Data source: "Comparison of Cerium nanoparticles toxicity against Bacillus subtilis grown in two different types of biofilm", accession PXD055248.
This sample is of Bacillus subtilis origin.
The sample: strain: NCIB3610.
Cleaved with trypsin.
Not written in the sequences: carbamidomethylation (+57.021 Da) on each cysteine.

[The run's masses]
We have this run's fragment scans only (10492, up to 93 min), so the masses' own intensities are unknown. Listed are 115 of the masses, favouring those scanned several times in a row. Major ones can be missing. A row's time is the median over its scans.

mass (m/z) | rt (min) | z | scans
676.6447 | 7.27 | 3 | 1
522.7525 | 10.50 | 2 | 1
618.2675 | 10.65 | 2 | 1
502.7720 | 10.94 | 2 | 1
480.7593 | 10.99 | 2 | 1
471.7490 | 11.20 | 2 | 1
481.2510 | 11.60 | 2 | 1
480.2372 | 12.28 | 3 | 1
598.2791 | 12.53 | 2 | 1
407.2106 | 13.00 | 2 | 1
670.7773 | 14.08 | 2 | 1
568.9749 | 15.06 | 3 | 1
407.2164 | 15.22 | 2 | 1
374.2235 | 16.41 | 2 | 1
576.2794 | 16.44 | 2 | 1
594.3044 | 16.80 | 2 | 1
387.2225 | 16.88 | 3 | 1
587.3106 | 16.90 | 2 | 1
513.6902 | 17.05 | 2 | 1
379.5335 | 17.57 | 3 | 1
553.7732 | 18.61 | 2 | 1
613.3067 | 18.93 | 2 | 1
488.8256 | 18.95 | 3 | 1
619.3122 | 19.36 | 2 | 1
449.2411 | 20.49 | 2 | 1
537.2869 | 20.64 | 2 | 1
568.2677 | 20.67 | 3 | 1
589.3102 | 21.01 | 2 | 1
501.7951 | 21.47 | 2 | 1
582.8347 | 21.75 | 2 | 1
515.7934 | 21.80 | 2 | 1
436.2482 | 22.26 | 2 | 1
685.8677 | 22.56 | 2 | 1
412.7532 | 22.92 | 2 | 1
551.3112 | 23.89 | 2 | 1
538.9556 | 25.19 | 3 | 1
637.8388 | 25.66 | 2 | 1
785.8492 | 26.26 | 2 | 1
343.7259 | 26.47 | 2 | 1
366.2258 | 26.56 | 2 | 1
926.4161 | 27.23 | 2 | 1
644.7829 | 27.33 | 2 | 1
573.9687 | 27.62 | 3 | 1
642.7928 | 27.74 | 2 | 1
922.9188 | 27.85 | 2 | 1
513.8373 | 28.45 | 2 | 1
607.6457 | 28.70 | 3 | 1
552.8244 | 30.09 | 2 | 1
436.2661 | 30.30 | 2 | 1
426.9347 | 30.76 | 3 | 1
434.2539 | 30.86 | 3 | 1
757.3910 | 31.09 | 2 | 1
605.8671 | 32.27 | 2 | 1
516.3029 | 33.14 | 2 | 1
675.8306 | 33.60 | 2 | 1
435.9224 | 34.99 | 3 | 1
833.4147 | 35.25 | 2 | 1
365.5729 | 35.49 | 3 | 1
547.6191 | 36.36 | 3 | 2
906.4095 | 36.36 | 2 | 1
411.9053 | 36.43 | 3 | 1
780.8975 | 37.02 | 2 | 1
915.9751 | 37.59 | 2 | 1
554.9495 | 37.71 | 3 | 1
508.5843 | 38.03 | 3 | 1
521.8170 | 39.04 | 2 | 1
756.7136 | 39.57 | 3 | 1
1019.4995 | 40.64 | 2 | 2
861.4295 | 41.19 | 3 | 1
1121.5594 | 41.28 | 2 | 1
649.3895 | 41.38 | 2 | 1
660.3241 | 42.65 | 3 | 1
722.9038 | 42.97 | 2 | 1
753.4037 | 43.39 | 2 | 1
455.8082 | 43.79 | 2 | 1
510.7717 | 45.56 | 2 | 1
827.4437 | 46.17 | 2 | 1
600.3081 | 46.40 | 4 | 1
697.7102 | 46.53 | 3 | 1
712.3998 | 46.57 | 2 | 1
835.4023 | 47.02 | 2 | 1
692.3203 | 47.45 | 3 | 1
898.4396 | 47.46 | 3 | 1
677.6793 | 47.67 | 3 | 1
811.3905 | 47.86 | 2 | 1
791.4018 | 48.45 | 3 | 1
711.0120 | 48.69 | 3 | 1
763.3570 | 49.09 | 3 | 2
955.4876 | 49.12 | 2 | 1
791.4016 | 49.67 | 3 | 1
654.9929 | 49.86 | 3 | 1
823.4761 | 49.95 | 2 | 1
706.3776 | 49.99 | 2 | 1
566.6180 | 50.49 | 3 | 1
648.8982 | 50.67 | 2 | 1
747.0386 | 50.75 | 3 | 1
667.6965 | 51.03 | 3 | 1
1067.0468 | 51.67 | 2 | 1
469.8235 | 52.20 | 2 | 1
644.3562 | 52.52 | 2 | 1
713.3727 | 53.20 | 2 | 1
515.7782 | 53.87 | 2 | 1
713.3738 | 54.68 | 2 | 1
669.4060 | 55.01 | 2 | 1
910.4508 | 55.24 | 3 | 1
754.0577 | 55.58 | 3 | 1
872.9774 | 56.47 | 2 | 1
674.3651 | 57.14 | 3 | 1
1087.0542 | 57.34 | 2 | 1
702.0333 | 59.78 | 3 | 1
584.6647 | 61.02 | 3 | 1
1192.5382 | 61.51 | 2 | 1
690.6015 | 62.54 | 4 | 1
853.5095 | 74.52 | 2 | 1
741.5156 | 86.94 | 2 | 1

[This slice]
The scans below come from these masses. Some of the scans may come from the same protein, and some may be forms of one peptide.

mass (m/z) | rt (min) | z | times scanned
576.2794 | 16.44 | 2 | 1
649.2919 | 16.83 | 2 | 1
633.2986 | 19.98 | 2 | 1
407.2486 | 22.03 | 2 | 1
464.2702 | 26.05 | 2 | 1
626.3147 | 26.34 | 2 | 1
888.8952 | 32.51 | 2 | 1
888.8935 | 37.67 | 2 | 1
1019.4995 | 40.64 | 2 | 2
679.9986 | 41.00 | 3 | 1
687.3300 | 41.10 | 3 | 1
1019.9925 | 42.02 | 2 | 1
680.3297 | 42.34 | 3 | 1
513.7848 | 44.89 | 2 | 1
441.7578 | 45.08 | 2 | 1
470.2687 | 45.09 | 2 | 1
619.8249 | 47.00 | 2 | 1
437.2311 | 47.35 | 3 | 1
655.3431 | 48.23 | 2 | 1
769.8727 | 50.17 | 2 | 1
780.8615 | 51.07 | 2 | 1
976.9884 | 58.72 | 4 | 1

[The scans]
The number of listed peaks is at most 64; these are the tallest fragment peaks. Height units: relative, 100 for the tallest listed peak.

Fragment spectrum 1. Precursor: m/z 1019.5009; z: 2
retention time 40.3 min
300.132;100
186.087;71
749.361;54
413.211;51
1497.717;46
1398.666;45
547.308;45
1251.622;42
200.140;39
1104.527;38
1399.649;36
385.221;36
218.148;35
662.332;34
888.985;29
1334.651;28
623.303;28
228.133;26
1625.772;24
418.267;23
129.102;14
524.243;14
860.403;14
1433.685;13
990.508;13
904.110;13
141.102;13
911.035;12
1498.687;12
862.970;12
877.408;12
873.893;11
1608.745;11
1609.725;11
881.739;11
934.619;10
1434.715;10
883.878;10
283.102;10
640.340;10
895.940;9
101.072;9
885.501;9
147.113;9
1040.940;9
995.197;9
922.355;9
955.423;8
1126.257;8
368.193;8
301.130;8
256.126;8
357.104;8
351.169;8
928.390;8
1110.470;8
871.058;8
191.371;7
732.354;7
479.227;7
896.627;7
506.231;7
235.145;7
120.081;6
Annotation:
300.132 → b3
186.087 → b2
749.361 → y7
413.211 → b4
1497.717 → y13
1398.666 → y12
547.308 → y5
1251.622 → y11
200.140 → y2-H2O
385.221 → a4
218.148 → y2
662.332 → y6
1334.651 → y12-CH4SO
623.303 → b6-NH3
228.133 → int NI
1625.772 → y14
418.267 → y4
129.102 → y1-H2O
524.243 → b5-NH3
860.403 → y8-NH3
990.508 → y9
1608.745 → y14-NH3
283.102 → b3-NH3
640.340 → b6
101.072 → immonium Q
147.113 → y1
732.354 → y7-NH3
120.081 → immonium F
Interpretation: GQNIQVM(+15.99)FNLQSDESIAK [high, 99%]
Protein: Bacillopeptidase F (bpr, P16397)

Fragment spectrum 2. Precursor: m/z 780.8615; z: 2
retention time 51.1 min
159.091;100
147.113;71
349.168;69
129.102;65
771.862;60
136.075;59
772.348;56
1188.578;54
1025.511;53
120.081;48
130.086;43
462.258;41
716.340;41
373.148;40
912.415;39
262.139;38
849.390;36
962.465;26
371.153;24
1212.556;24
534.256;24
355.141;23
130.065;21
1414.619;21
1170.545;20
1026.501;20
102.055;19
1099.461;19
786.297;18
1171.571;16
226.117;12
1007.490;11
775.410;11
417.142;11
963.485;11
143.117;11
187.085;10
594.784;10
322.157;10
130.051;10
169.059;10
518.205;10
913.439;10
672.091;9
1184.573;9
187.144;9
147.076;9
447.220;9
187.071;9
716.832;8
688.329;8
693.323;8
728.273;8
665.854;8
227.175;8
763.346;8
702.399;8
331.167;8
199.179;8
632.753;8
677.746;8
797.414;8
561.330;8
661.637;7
Annotation:
159.091 → immonium W
147.113 → y1
349.168 → y3
129.102 → y1-H2O
771.862 → precursor-H2O++
136.075 → immonium Y
772.348 → precursor-NH3++
1188.578 → y10
1025.511 → y9
130.086 → y1-NH3
462.258 → y4
716.340 → y12++
373.148 → b3
912.415 → y8
262.139 → y2
1212.556 → b10
355.141 → b3-H2O
1414.619 → b12
1170.545 → y10-H2O
102.055 → a1
1099.461 → b9
786.297 → b6
1171.571 → y10-NH3
1007.490 → y9-H2O
775.410 → y7
594.784 → y10++
169.059 → b2-H2O
518.205 → b4-H2O
187.071 → b2
331.167 → y3-H2O
561.330 → y5
Interpretation: EGWYIDDVVLSDK and a sodium ion in place of a proton (+21.982 Da), position not fixed by the fragments [fairly high, 90%]
Protein: Bacillopeptidase F (bpr, P16397)

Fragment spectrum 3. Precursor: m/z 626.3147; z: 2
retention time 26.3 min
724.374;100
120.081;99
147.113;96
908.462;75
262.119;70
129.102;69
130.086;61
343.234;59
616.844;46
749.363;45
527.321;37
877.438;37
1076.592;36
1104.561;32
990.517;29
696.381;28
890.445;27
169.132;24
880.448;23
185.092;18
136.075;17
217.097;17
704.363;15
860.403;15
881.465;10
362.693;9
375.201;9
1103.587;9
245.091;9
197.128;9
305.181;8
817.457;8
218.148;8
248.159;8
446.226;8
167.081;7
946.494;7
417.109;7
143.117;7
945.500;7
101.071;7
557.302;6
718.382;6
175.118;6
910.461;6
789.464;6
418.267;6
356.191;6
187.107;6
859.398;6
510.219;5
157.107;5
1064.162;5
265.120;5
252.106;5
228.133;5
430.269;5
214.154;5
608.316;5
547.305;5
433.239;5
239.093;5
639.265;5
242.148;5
Compared with scan 1, the neutral mass is about 786.37 Da lighter. Recurring here: scan 1's y1, y2, y4, y5, y7 and y9.
Annotation:
120.081 → immonium F
147.113 → y1
262.119 → b2
129.102 → y1-H2O
130.086 → y1-NH3
749.363 → y7
877.438 → y8
1104.561 → y10
990.517 → y9
860.403 → y8-NH3
375.201 → b3
245.091 → b2-NH3
218.148 → y2
101.071 → immonium Q
418.267 → y4
356.191 → int NLQ
547.305 → y5
Interpretation: FNLQSDESIAK [high, 99%]
Protein: Bacillopeptidase F (bpr, P16397)

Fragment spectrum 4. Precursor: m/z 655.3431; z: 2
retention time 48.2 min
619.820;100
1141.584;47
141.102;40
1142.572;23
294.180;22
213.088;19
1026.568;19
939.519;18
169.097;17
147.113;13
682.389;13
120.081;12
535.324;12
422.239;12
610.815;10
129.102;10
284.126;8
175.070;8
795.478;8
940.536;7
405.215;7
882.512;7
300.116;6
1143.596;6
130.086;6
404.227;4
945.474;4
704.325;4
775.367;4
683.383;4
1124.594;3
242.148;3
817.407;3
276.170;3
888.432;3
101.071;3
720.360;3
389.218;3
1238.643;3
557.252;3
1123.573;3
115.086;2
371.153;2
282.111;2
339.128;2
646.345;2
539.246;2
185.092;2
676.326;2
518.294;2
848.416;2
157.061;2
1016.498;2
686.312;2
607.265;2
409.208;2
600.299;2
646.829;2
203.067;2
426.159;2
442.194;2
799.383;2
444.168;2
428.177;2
Annotation:
619.820 → y11++
1141.584 → y10
141.102 → a2
294.180 → y2
213.088 → int PD
1026.568 → y9
939.519 → y8
169.097 → b2
147.113 → y1
682.389 → y5
120.081 → immonium F
535.324 → y4
422.239 → y3
610.815 → y11-H2O++
129.102 → y1-H2O
284.126 → b3
175.070 → int DS-CO
795.478 → y6
405.215 → y3-NH3
882.512 → y7
300.116 → int PDS
130.086 → y1-NH3
404.227 → y3-H2O
775.367 → b8
242.148 → int LQ
276.170 → y2-H2O
888.432 → b9
101.071 → immonium Q
389.218 → int FLQ
1238.643 → y11
557.252 → int PDSGSL
1123.573 → y10-H2O
371.153 → b4
282.111 → int PDS-H2O
646.345 → precursor-H2O++
185.092 → int PD-CO
518.294 → y4-NH3
1016.498 → b10
646.829 → precursor-NH3++
203.067 → int DS
428.177 → b5
Interpretation: APDSGSLFLQFK [high, 99%]
Protein: Bacillopeptidase F (bpr, P16397)

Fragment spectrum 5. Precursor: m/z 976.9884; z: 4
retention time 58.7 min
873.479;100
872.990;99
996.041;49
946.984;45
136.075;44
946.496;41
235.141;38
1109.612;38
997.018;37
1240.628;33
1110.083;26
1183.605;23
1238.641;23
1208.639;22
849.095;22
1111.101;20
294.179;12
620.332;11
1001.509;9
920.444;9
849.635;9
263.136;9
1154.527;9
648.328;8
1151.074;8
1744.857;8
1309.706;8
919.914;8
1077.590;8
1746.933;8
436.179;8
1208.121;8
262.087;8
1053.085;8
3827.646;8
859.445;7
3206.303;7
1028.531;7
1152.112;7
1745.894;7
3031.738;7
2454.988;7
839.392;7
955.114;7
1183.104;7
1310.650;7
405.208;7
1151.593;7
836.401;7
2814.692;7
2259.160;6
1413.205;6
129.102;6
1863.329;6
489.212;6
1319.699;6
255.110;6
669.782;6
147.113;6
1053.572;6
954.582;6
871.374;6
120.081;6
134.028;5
Against scan 4, this peptide measures about 2595.25 Da heavier. Shared peaks include scan 4's y1, y2 and y11.
Annotation:
872.990 → y16++
996.041 → y18++
136.075 → immonium Y
946.496 → y17++
235.141 → a2
1109.612 → y20++
1238.641 → y11
294.179 → y2
920.444 → b9
263.136 → b2
1154.527 → b11
648.328 → b6
1077.590 → y20-CH4SO++
436.179 → int YGTN
1183.104 → y21++
1310.650 → y24-NH3++
405.208 → y3-NH3
129.102 → y1-H2O
489.212 → int NM(+15.99)NL
147.113 → y1
120.081 → immonium F
Interpretation: VYGTNLTGNYANSANM(+15.99)NLVM(+15.99)PPIKAPDSGSLFLQFK [fairly high, 90%]
Protein: Bacillopeptidase F (bpr, P16397)

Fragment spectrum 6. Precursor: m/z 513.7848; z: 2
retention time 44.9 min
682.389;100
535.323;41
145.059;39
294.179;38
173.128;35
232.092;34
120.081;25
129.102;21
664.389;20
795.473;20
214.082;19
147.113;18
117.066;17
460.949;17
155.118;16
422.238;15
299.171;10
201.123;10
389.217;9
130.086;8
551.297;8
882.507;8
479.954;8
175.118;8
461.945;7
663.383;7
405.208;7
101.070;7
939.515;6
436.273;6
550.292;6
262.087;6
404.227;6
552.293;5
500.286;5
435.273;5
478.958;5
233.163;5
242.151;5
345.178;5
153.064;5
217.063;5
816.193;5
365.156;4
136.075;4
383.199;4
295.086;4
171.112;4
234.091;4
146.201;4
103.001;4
Compared with scan 4, this peptide measures about 283.12 Da lighter. Shared peaks include scan 4's y1, y2, y3, y4, y5, y6, y7 and y8. Moved by the same mass: that scan's b5 to 145.059 (b2 here).
Annotation:
682.389 → y5
535.323 → y4
145.059 → b2
294.179 → y2
173.128 → int SL-CO
232.092 → b3
120.081 → immonium F
129.102 → y1-H2O
795.473 → y6
214.082 → b3-H2O
147.113 → y1
117.066 → a2
422.238 → y3
201.123 → int SL
389.217 → int FLQ
130.086 → y1-NH3
882.507 → y7
405.208 → y3-NH3
101.070 → immonium Q
939.515 → y8
404.227 → y3-H2O
242.151 → int LQ
345.178 → b4
Interpretation: SGSLFLQFK [high, 99%]
Protein: Bacillopeptidase F (bpr, P16397)

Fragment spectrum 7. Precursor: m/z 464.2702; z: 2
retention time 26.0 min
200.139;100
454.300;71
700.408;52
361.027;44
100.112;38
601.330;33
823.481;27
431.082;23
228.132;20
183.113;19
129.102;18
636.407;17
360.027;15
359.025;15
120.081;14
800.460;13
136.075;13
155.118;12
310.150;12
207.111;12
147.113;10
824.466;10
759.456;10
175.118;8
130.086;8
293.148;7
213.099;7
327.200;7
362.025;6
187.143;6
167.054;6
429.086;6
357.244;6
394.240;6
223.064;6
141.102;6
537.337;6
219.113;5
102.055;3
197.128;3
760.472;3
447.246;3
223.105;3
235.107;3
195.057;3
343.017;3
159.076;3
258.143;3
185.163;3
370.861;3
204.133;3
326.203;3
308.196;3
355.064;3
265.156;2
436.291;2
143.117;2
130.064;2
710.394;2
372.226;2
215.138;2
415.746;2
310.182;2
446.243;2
Annotation:
200.139 → a2
454.300 → y4
700.408 → y6
601.330 → y5
228.132 → b2
129.102 → y1-H2O
636.407 → y6-CH4SO
147.113 → y1
130.086 → y1-NH3
327.200 → b3
357.244 → y3
537.337 → y5-CH4SO
308.196 → int PPI
436.291 → y4-H2O
310.182 → b3-NH3
Interpretation: NLVM(+15.99)PPIK [high, 99%]
Protein: Bacillopeptidase F (bpr, P16397)

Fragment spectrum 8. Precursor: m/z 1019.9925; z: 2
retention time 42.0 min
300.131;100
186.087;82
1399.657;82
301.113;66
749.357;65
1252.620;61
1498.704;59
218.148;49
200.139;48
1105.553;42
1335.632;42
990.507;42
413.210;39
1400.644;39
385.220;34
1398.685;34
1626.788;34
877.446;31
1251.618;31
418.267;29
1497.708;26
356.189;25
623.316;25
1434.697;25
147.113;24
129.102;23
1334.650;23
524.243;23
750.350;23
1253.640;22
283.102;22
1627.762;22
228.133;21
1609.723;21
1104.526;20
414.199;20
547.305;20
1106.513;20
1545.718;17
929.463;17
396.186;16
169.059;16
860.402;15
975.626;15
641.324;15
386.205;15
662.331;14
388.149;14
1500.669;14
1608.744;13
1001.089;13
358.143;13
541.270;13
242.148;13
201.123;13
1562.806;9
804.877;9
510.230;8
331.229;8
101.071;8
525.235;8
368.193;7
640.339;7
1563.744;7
Relative to scan 1, this peptide measures about 0.98 Da heavier. Shared peaks include scan 1's b6, y1, y2, y4, y5, y6, y7 and y9. Moved by the same mass: scan 1's y11 to 1252.620, y12 to 1399.657, y13 to 1498.704, y14 to 1626.788.
Annotation:
300.131 → b3
186.087 → b2
1399.657 → y12
749.357 → y7
1252.620 → y11
1498.704 → y13
218.148 → y2
200.139 → y2-H2O
1105.553 → y10
1335.632 → y12-CH4SO
990.507 → y9
413.210 → b4
385.220 → a4
1626.788 → y14
418.267 → y4
356.189 → int QNI
623.316 → b6-NH3
1434.697 → y13-CH4SO
147.113 → y1
129.102 → y1-H2O
524.243 → b5-NH3
283.102 → b3-NH3
228.133 → int NI
1609.723 → y14-NH3
547.305 → y5
396.186 → b4-NH3
169.059 → b2-NH3
860.402 → y8-NH3
662.331 → y6
1608.744 → y14-H2O
541.270 → b5
242.148 → int IQ
201.123 → y2-NH3
804.877 → y14-H2O++
331.229 → y3
101.071 → immonium Q
640.339 → b6
Interpretation: GQNIQVM(+15.99)FN(+0.98)LQSDESIAK [high, 98%]
Protein: Bacillopeptidase F (bpr, P16397)

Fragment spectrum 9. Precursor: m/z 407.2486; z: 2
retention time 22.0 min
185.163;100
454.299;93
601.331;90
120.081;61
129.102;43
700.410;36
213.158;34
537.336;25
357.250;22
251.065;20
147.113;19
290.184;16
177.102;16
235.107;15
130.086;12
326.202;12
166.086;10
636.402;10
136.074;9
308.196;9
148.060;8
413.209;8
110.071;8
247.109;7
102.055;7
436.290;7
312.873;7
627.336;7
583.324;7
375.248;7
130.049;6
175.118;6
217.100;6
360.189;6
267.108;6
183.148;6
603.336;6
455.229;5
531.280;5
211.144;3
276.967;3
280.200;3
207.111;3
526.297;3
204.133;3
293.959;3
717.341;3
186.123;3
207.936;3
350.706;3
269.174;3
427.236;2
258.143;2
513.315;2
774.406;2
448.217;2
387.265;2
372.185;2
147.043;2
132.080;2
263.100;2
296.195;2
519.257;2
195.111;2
Compared with scan 7, the neutral mass is about 114.04 Da lighter. Recurring here: that scan's y1, y3, y4, y5 and y6. Moved by the same mass: scan 7's b3 to 213.158 (b2 here).
Annotation:
185.163 → a2
454.299 → y4
601.331 → y5
129.102 → y1-H2O
700.410 → y6
213.158 → b2
537.336 → y5-CH4SO
357.250 → y3
147.113 → y1
130.086 → y1-NH3
636.402 → y6-CH4SO
308.196 → int PPI
247.109 → int VM(+15.99)
436.290 → y4-H2O
375.248 → precursor-CH4SO++
360.189 → b3
183.148 → int PI-CO
455.229 → int M(+15.99)PPI
211.144 → int PI
350.706 → y6++
296.195 → b3-CH4SO
195.111 → int PP
Interpretation: LVM(+15.99)PPIK [high, 99%]
Protein: Bacillopeptidase F (bpr, P16397)

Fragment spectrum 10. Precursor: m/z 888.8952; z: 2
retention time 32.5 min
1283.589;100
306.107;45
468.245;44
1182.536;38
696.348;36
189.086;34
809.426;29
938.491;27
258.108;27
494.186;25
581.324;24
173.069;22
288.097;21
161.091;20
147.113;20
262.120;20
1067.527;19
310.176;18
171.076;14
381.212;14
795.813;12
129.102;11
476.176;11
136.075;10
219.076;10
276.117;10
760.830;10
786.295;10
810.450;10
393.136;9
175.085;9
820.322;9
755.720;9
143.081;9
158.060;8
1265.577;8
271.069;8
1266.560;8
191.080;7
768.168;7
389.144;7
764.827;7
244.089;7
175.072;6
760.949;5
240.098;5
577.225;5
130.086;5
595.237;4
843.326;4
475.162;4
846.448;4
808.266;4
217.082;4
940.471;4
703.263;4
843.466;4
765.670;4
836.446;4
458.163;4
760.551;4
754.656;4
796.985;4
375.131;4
Annotation:
1283.589 → y11
306.107 → int SW(+31.99)
468.245 → y4
1182.536 → y10
696.348 → y6
189.086 → b2
809.426 → y7
938.491 → y8
258.108 → b3-H2O
494.186 → b4
581.324 → y5
288.097 → int SW(+31.99)-H2O
161.091 → a2
147.113 → y1
1067.527 → y9
310.176 → y2
171.076 → b2-H2O
381.212 → y3
129.102 → y1-H2O
476.176 → b4-H2O
136.075 → immonium Y
276.117 → b3
393.136 → int SSW(+31.99)
1265.577 → y11-H2O
1266.560 → y11-NH3
175.072 → int SS
577.225 → b5-H2O
130.086 → y1-NH3
595.237 → b5
475.162 → int TDEE
217.082 → int TD
375.131 → int SSW(+31.99)-H2O
Interpretation: TSSW(+31.99)TDEEIDLSAYK [fairly high, 90%]
Protein: Bacillopeptidase F (bpr, P16397)

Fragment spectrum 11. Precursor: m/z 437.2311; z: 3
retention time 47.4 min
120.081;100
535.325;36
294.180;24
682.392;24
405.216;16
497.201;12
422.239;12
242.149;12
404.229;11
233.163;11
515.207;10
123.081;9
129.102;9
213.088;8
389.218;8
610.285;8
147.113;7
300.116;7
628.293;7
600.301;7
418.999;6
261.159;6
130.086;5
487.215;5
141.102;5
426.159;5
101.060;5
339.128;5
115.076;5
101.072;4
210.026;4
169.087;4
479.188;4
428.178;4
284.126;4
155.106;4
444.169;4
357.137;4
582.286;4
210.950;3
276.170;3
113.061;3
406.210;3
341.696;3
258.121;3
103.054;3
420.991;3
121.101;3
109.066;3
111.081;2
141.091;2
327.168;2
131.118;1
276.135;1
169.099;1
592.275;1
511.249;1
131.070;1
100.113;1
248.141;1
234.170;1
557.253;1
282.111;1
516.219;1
Same neutral mass as scan 4, at another charge. Shared peaks include scan 4's b2, b3, b5, y1, y2, y3, y4 and y5.
Annotation:
120.081 → immonium F
535.325 → y4
294.180 → y2
682.392 → y5
405.216 → y3-NH3
497.201 → b6-H2O
422.239 → y3
242.149 → int LQ
404.229 → y3-H2O
233.163 → int LF-CO
515.207 → b6
129.102 → y1-H2O
213.088 → int PD
389.218 → int FLQ
610.285 → b7-H2O
147.113 → y1
628.293 → b7
600.301 → a7
261.159 → int LF
130.086 → y1-NH3
487.215 → a6
141.102 → a2
101.072 → immonium Q
428.178 → b5
284.126 → b3
276.170 → y2-H2O
341.696 → y5++
276.135 → int QF
169.099 → b2
248.141 → int QF-CO
557.253 → int PDSGSL
Interpretation: APDSGSLFLQFK [high, 99%]
Protein: Bacillopeptidase F (bpr, P16397)

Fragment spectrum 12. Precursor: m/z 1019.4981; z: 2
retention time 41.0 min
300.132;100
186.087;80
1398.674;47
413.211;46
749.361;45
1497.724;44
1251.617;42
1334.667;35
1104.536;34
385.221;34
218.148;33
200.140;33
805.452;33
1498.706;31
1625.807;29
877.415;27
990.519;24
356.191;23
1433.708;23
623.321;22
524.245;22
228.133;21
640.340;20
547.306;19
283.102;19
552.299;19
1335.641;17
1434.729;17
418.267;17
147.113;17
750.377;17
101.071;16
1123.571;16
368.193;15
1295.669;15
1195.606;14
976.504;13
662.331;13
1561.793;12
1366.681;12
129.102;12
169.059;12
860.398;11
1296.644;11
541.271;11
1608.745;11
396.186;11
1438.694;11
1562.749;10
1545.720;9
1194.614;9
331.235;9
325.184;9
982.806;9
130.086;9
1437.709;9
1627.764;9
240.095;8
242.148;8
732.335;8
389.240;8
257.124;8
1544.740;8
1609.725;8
Same precursor as scan 1. Recurring here: scan 1's y5, y6, y7, y9, y11, y12, y13 and y14.
Annotation:
300.132 → b3
186.087 → b2
1398.674 → y12
413.211 → b4
749.361 → y7
1497.724 → y13
1251.617 → y11
1104.536 → y10
385.221 → a4
218.148 → y2
200.140 → y2-H2O
1625.807 → y14
877.415 → y8
990.519 → y9
356.191 → int QNI
623.321 → b6-NH3
524.245 → b5-NH3
228.133 → int NI
640.340 → b6
547.306 → y5
283.102 → b3-NH3
418.267 → y4
147.113 → y1
101.071 → immonium Q
662.331 → y6
129.102 → y1-H2O
169.059 → b2-NH3
860.398 → y8-NH3
541.271 → b5
1608.745 → y14-NH3
396.186 → b4-NH3
331.235 → y3
130.086 → y1-NH3
242.148 → int IQ
732.335 → y7-NH3
Interpretation: GQNIQVM(+15.99)FNLQSDESIAK [high, 99%]
Protein: Bacillopeptidase F (bpr, P16397)
Likely also present: ITQQEAATAFGNPGVYIEK/2 at m/z 1019.02, with y3 389.240, y4 552.299, y9 976.504, y10 1123.571, y11 1194.614, y12 1295.669

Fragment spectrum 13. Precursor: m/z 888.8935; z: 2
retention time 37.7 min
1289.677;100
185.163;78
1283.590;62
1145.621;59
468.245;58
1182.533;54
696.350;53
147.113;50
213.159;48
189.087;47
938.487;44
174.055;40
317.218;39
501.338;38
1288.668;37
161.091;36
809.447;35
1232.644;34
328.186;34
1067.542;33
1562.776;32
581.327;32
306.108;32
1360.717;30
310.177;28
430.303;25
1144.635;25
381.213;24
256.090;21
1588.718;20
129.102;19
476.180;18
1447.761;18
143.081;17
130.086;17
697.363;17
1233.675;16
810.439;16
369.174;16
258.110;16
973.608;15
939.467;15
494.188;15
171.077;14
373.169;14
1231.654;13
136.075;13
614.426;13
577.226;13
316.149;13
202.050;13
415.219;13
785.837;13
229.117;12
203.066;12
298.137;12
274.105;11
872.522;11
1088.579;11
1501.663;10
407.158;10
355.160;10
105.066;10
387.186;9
The same precursor as scan 10, but 5 min later. The peaks in common include that scan's y3, y4, y5, y6, y8, y9, y10 and y11.
Annotation:
1283.590 → y11
468.245 → y4
1182.533 → y10
696.350 → y6
147.113 → y1
189.087 → b2
938.487 → y8
161.091 → a2
809.447 → y7
1067.542 → y9
581.327 → y5
306.108 → int SW(+31.99)
310.177 → y2
381.213 → y3
1588.718 → y13
129.102 → y1-H2O
476.180 → b4-H2O
130.086 → y1-NH3
258.110 → b3-H2O
494.188 → b4
171.077 → b2-H2O
136.075 → immonium Y
577.226 → b5-H2O
316.149 → int DLS
785.837 → y13-H2O++
229.117 → int ID
298.137 → int DLS-H2O
1501.663 → y12
407.158 → int SW(+31.99)T
387.186 → int DLSA
Interpretation: TSSW(+31.99)TDEEIDLSAYK [fairly high, 90%]
Protein: Bacillopeptidase F (bpr, P16397)

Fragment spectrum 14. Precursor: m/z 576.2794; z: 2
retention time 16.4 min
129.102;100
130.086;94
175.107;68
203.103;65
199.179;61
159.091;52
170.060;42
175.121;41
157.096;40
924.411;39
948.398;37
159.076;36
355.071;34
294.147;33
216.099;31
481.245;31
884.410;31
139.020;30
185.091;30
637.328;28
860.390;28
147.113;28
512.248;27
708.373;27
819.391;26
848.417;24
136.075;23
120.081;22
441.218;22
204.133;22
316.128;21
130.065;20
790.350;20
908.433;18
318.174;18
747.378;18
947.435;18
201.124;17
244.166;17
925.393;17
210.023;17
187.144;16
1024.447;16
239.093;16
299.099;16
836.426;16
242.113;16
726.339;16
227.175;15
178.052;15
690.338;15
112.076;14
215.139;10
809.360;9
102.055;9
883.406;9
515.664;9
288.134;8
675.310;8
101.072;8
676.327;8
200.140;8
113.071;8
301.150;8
Annotation:
129.102 → y1-H2O
130.086 → y1-NH3
159.091 → immonium W
481.245 → y4
637.328 → y6
147.113 → y1
708.373 → y7
819.391 → y8-NH3
136.075 → immonium Y
204.133 → y2
316.128 → b2
318.174 → y3
836.426 → y8
102.055 → immonium E
288.134 → a2
101.072 → immonium Q
301.150 → y3-NH3
Interpretation: WEQAGVYNGK [high, 99%]
Protein: Bacillopeptidase F (bpr, P16397)

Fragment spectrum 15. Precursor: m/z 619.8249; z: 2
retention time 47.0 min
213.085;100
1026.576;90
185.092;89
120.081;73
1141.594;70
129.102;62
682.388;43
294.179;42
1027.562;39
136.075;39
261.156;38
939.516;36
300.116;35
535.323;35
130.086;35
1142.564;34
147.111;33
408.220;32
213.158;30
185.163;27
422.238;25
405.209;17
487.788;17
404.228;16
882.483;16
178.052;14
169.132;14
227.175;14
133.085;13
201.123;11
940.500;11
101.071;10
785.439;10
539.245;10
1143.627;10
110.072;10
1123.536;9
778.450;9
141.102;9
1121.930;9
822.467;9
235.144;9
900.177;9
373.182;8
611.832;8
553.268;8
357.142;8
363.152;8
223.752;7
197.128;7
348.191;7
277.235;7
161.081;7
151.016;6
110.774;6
Relative to scan 11, the neutral mass is about 71.04 Da lighter. The peaks in common include that scan's y1, y2, y3, y4 and y5. Shifted by that mass: scan 11's b3 to 213.085 (b2 here), b5 to 357.142 (b4 here).
Annotation:
213.085 → b2
1026.576 → y9
185.092 → a2
120.081 → immonium F
1141.594 → y10
129.102 → y1-H2O
682.388 → y5
294.179 → y2
261.156 → int LF
939.516 → y8
300.116 → b3
535.323 → y4
130.086 → y1-NH3
147.111 → y1
422.238 → y3
405.209 → y3-NH3
404.228 → y3-H2O
201.123 → int SL
101.071 → immonium Q
539.245 → b6-H2O
778.450 → y6-NH3
357.142 → b4
348.191 → int SLF
Interpretation: PDSGSLFLQFK [high, 99%]
Protein: Bacillopeptidase F (bpr, P16397)

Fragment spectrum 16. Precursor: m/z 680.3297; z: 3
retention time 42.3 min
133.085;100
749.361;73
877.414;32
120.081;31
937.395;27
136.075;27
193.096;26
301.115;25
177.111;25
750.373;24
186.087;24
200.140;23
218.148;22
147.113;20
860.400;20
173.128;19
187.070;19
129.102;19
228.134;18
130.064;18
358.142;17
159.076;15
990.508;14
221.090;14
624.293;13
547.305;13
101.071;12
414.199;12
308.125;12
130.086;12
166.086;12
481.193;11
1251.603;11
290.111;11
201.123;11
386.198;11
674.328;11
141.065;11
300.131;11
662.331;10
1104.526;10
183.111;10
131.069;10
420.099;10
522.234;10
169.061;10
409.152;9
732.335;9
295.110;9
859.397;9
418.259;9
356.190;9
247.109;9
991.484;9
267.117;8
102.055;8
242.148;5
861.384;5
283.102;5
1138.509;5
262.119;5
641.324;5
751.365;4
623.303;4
Same neutral mass as scan 8, at another charge and at about the same time. A modification may sit on another residue here, which would move the fragments between the two sites. The peaks in common include scan 8's b2, y1, y2, y4, y5, y6, y7 and y9.
Annotation:
749.361 → y7
877.414 → y8
120.081 → immonium F
301.115 → b3
186.087 → b2
200.140 → y2-H2O
218.148 → y2
147.113 → y1
860.400 → y8-NH3
129.102 → y1-H2O
990.508 → y9
624.293 → b6-NH3
547.305 → y5
101.071 → immonium Q
414.199 → b4
130.086 → y1-NH3
1251.603 → y11
201.123 → y2-NH3
674.328 → precursor-H2O+++
662.331 → y6
522.234 → int QVM(+15.99)F
169.061 → b2-NH3
409.152 → int M(+15.99)FN
732.335 → y7-NH3
418.259 → y4
356.190 → int NLQ
991.484 → y17++
102.055 → immonium E
283.102 → b3-H2O
641.324 → b6
623.303 → b6-H2O
Interpretation: GQN(+0.98)IQVM(+15.99)FNLQSDESIAK [low, 60%]; alternatively GQ(+0.98)NIQVM(+15.99)FNLQSDESIAK [very low, 25%]; alternatively GQNIQ(+0.98)VM(+15.99)FNLQSDESIAK [very low, 10%]
These differ only in where the modification sits.
Protein: Bacillopeptidase F (bpr, P16397)

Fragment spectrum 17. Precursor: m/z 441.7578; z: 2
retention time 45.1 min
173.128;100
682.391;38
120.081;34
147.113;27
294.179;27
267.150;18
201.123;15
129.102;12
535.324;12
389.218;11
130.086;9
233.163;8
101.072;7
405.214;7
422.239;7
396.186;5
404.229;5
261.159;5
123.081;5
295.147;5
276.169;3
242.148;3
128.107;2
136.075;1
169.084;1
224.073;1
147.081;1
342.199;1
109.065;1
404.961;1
Relative to scan 6, the neutral mass is about 144.05 Da lighter. The peaks in common include scan 6's y1, y2, y3, y4 and y5. Shifted by that mass: scan 6's b4 to 201.123 (b2 here).
Annotation:
173.128 → a2
682.391 → y5
120.081 → immonium F
147.113 → y1
294.179 → y2
201.123 → b2
129.102 → y1-H2O
535.324 → y4
389.218 → int FLQ
130.086 → y1-NH3
233.163 → int LF-CO
101.072 → immonium Q
405.214 → y3-NH3
422.239 → y3
404.229 → y3-H2O
261.159 → int LF
276.169 → y2-H2O
242.148 → int LQ
Interpretation: SLFLQFK [high, 99%]
Protein: Bacillopeptidase F (bpr, P16397)

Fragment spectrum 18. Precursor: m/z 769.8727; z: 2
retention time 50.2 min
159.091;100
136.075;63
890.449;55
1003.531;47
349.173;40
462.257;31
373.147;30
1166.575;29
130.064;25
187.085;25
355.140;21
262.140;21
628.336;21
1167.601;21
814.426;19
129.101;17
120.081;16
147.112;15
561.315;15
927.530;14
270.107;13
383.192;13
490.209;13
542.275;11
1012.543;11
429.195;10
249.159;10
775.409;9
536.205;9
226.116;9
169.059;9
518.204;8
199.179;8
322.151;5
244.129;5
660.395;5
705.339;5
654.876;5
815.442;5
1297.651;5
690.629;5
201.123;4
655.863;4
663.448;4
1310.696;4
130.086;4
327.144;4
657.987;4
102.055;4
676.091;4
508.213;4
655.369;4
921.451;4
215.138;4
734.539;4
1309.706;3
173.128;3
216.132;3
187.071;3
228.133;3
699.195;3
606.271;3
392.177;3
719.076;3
Compared with scan 2, the neutral mass is about 21.98 Da lighter. Shared peaks include scan 2's b2, b3, y1, y2, y3, y4, y5 and y7. Moved by the same mass, divided by the ion's charge: that scan's y8 to 890.449, y9 to 1003.531, y10 to 1166.575, y12++ to 705.339.
Annotation:
159.091 → immonium W
136.075 → immonium Y
890.449 → y8
1003.531 → y9
349.173 → y3
462.257 → y4
373.147 → b3
1166.575 → y10
355.140 → b3-H2O
262.140 → y2
129.101 → y1-H2O
147.112 → y1
561.315 → y5
429.195 → int DDVV
775.409 → y7
536.205 → b4
169.059 → b2-H2O
518.204 → b4-H2O
244.129 → y2-H2O
660.395 → y6
705.339 → y12++
201.123 → int LS
130.086 → y1-NH3
102.055 → a1
173.128 → int LS-CO
187.071 → b2
392.177 → int YID
Interpretation: EGWYIDDVVLSDK [high, 99%]
Protein: Bacillopeptidase F (bpr, P16397)

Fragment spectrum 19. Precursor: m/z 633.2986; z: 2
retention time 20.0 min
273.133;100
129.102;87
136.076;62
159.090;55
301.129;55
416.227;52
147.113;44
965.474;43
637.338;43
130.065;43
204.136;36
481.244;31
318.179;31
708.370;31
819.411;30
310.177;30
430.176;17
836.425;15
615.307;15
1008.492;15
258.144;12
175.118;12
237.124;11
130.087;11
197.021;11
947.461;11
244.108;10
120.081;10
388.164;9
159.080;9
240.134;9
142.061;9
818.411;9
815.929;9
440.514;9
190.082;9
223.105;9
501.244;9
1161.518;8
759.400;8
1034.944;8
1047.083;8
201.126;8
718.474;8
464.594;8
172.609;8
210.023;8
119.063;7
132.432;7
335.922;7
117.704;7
Relative to scan 14, the neutral mass is about 114.04 Da heavier. Recurring here: that scan's y1, y2, y3, y4, y6, y7 and y8. Moved by the same mass: scan 14's b2 to 430.176 (b3 here).
Annotation:
273.133 → a2
129.102 → y1-H2O
136.076 → immonium Y
159.090 → immonium W
301.129 → b2
147.113 → y1
965.474 → y9
637.338 → y6
204.136 → y2
481.244 → y4
318.179 → y3
708.370 → y7
819.411 → y8-NH3
430.176 → b3
836.425 → y8
130.087 → y1-NH3
947.461 → y9-H2O
Interpretation: NWEQAGVYNGK [high, 99%]
Protein: Bacillopeptidase F (bpr, P16397)

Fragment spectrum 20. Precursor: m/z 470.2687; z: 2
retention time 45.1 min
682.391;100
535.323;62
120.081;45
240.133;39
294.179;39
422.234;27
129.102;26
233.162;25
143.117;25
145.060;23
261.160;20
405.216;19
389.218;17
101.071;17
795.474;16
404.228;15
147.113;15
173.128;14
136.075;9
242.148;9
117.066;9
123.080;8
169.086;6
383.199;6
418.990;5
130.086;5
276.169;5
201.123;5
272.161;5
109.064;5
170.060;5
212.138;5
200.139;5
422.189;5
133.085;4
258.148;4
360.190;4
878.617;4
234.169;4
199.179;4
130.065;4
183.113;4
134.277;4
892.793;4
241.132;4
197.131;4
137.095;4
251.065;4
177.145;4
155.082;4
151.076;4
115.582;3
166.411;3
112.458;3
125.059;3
Relative to scan 17, the neutral mass is about 57.02 Da heavier. Recurring here: that scan's y1, y2, y3, y4 and y5. Moved by the same mass: scan 17's b2 to 258.148 (b3 here).
Annotation:
682.391 → y5
535.323 → y4
120.081 → immonium F
240.133 → b3-H2O
294.179 → y2
422.234 → y3
129.102 → y1-H2O
233.162 → int LF-CO
145.060 → b2
261.160 → int LF
405.216 → b4
389.218 → int FLQ
101.071 → immonium Q
795.474 → y6
404.228 → y3-H2O
147.113 → y1
173.128 → int SL-CO
242.148 → int LQ
117.066 → a2
130.086 → y1-NH3
276.169 → y2-H2O
201.123 → int SL
258.148 → b3
183.113 → int SL-H2O
Interpretation: GSLFLQFK [high, 99%]
Protein: Bacillopeptidase F (bpr, P16397)

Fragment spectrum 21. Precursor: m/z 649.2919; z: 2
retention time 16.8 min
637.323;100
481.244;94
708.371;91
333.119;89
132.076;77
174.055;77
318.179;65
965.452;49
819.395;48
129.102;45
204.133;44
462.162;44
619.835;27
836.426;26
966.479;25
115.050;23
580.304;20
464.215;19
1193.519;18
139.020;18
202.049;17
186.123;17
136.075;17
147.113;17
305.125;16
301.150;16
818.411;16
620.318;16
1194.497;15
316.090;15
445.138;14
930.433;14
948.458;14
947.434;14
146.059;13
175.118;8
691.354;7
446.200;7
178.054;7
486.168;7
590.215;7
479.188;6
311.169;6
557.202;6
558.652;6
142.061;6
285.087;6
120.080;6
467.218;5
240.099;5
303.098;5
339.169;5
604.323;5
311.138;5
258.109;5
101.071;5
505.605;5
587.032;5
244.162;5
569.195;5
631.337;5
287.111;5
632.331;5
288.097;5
Compared with scan 19, the neutral mass is about 31.99 Da heavier. Recurring here: that scan's y1, y2, y3, y4, y6, y7, y8 and y9. Shifted by that mass: scan 19's b2 to 333.119, b3 to 462.162.
Annotation:
637.323 → y6
481.244 → y4
708.371 → y7
333.119 → b2
318.179 → y3
965.452 → y9
819.395 → y8-NH3
129.102 → y1-H2O
204.133 → y2
462.162 → b3
836.426 → y8
580.304 → y5
464.215 → y4-NH3
186.123 → y2-H2O
136.075 → immonium Y
147.113 → y1
305.125 → a2
301.150 → y3-NH3
316.090 → b2-NH3
445.138 → b3-NH3
948.458 → y9-NH3
691.354 → y7-NH3
590.215 → b4
240.099 → int EQ-H2O
258.109 → int EQ
101.071 → immonium Q
Interpretation: NW(+31.99)EQAGVYNGK [fairly high, 90%]
Protein: Bacillopeptidase F (bpr, P16397)

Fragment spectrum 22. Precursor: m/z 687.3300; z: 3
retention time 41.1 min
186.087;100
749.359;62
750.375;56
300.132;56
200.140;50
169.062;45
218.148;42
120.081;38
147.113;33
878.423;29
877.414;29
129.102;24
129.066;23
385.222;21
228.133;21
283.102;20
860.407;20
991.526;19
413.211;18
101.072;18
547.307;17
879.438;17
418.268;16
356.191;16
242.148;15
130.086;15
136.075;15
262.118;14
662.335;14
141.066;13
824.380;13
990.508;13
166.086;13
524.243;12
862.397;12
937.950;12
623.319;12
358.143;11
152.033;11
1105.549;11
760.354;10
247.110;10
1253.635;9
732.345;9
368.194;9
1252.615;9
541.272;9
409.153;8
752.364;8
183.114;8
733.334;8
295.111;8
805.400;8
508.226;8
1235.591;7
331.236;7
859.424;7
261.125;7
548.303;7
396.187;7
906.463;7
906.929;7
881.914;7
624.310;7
Annotation: none made
Interpretation: not identified

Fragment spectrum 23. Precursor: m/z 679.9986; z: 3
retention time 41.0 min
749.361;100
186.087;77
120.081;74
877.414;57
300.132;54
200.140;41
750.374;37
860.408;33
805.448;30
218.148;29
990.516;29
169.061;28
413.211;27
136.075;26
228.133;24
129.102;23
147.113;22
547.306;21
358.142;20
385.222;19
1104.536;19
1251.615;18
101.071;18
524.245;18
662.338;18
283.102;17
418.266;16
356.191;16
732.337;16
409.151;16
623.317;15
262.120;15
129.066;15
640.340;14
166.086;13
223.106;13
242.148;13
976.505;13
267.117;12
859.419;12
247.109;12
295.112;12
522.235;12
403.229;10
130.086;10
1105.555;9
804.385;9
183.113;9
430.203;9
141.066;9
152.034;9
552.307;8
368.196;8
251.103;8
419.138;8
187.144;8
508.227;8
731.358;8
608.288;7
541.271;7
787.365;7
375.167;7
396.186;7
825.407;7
The same neutral mass as scan 12, at another charge and at about the same time. Shared peaks include that scan's y4, y5, y6, y7, y8, y9, y10 and y11.
Annotation:
749.361 → y7
186.087 → b2
120.081 → immonium F
877.414 → y8
300.132 → b3
200.140 → y2-H2O
860.408 → y8-NH3
218.148 → y2
990.516 → y9
169.061 → b2-NH3
413.211 → b4
228.133 → int NI
129.102 → y1-H2O
147.113 → y1
547.306 → y5
1104.536 → y10
1251.615 → y11
101.071 → immonium Q
524.245 → b5-NH3
662.338 → y6
283.102 → b3-NH3
418.266 → y4
356.191 → int QNI
732.337 → y7-NH3
409.151 → int M(+15.99)FN
623.317 → b6-NH3
262.120 → int FN
640.340 → b6
242.148 → int IQ
267.117 → int M(+15.99)F-CO
859.419 → y8-H2O
247.109 → int VM(+15.99)
295.112 → int M(+15.99)F
522.235 → int QVM(+15.99)F
130.086 → y1-NH3
804.385 → y14-H2O++
430.203 → y8-H2O++
419.138 → int SDES
731.358 → y7-H2O
541.271 → b5
787.365 → b7
375.167 → int QVM(+15.99)
396.186 → b4-NH3
Interpretation: GQNIQVM(+15.99)FNLQSDESIAK [high, 99%]
Protein: Bacillopeptidase F (bpr, P16397)

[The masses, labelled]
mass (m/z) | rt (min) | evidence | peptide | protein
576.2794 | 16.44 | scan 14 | WEQAGVYNGK | bpr
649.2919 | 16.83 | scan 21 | NW(+31.99)EQAGVYNGK | bpr
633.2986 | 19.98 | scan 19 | NWEQAGVYNGK | bpr
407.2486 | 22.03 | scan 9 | LVM(+15.99)PPIK | bpr
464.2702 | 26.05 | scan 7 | NLVM(+15.99)PPIK | bpr
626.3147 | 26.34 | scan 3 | FNLQSDESIAK | bpr
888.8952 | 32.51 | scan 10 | TSSW(+31.99)TDEEIDLSAYK | bpr
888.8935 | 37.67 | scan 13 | TSSW(+31.99)TDEEIDLSAYK | bpr
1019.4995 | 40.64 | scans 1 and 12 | GQNIQVM(+15.99)FNLQSDESIAK | bpr
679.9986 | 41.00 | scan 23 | GQNIQVM(+15.99)FNLQSDESIAK | bpr
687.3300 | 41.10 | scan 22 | unknown | -
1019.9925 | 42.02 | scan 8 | GQNIQVM(+15.99)FN(+0.98)LQSDESIAK | bpr
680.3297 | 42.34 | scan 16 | GQN(+0.98)IQVM(+15.99)FNLQSDESIAK (site uncertain) | bpr
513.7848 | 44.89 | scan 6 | SGSLFLQFK | bpr
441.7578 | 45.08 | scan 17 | SLFLQFK | bpr
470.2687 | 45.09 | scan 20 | GSLFLQFK | bpr
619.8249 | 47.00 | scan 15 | PDSGSLFLQFK | bpr
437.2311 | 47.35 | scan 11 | APDSGSLFLQFK | bpr
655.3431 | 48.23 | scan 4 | APDSGSLFLQFK | bpr
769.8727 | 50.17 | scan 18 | EGWYIDDVVLSDK | bpr
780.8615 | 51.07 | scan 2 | EGWYIDDVVLSDK and a sodium ion in place of a proton (+21.982 Da), position not fixed by the fragments | bpr
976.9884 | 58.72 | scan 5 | VYGTNLTGNYANSANM(+15.99)NLVM(+15.99)PPIKAPDSGSLFLQFK | bpr

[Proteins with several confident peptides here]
- Scans 1, 2, 3, 4, 5, 6, 7, 8, 9, 10, 11, 12, 13, 14, 15, 16, 17, 18, 19, 20, 21 and 23: 14 peptides of Bacillopeptidase F (bpr, P16397). These scans cover residues 676-711 and 734-790 of its 1433 residues.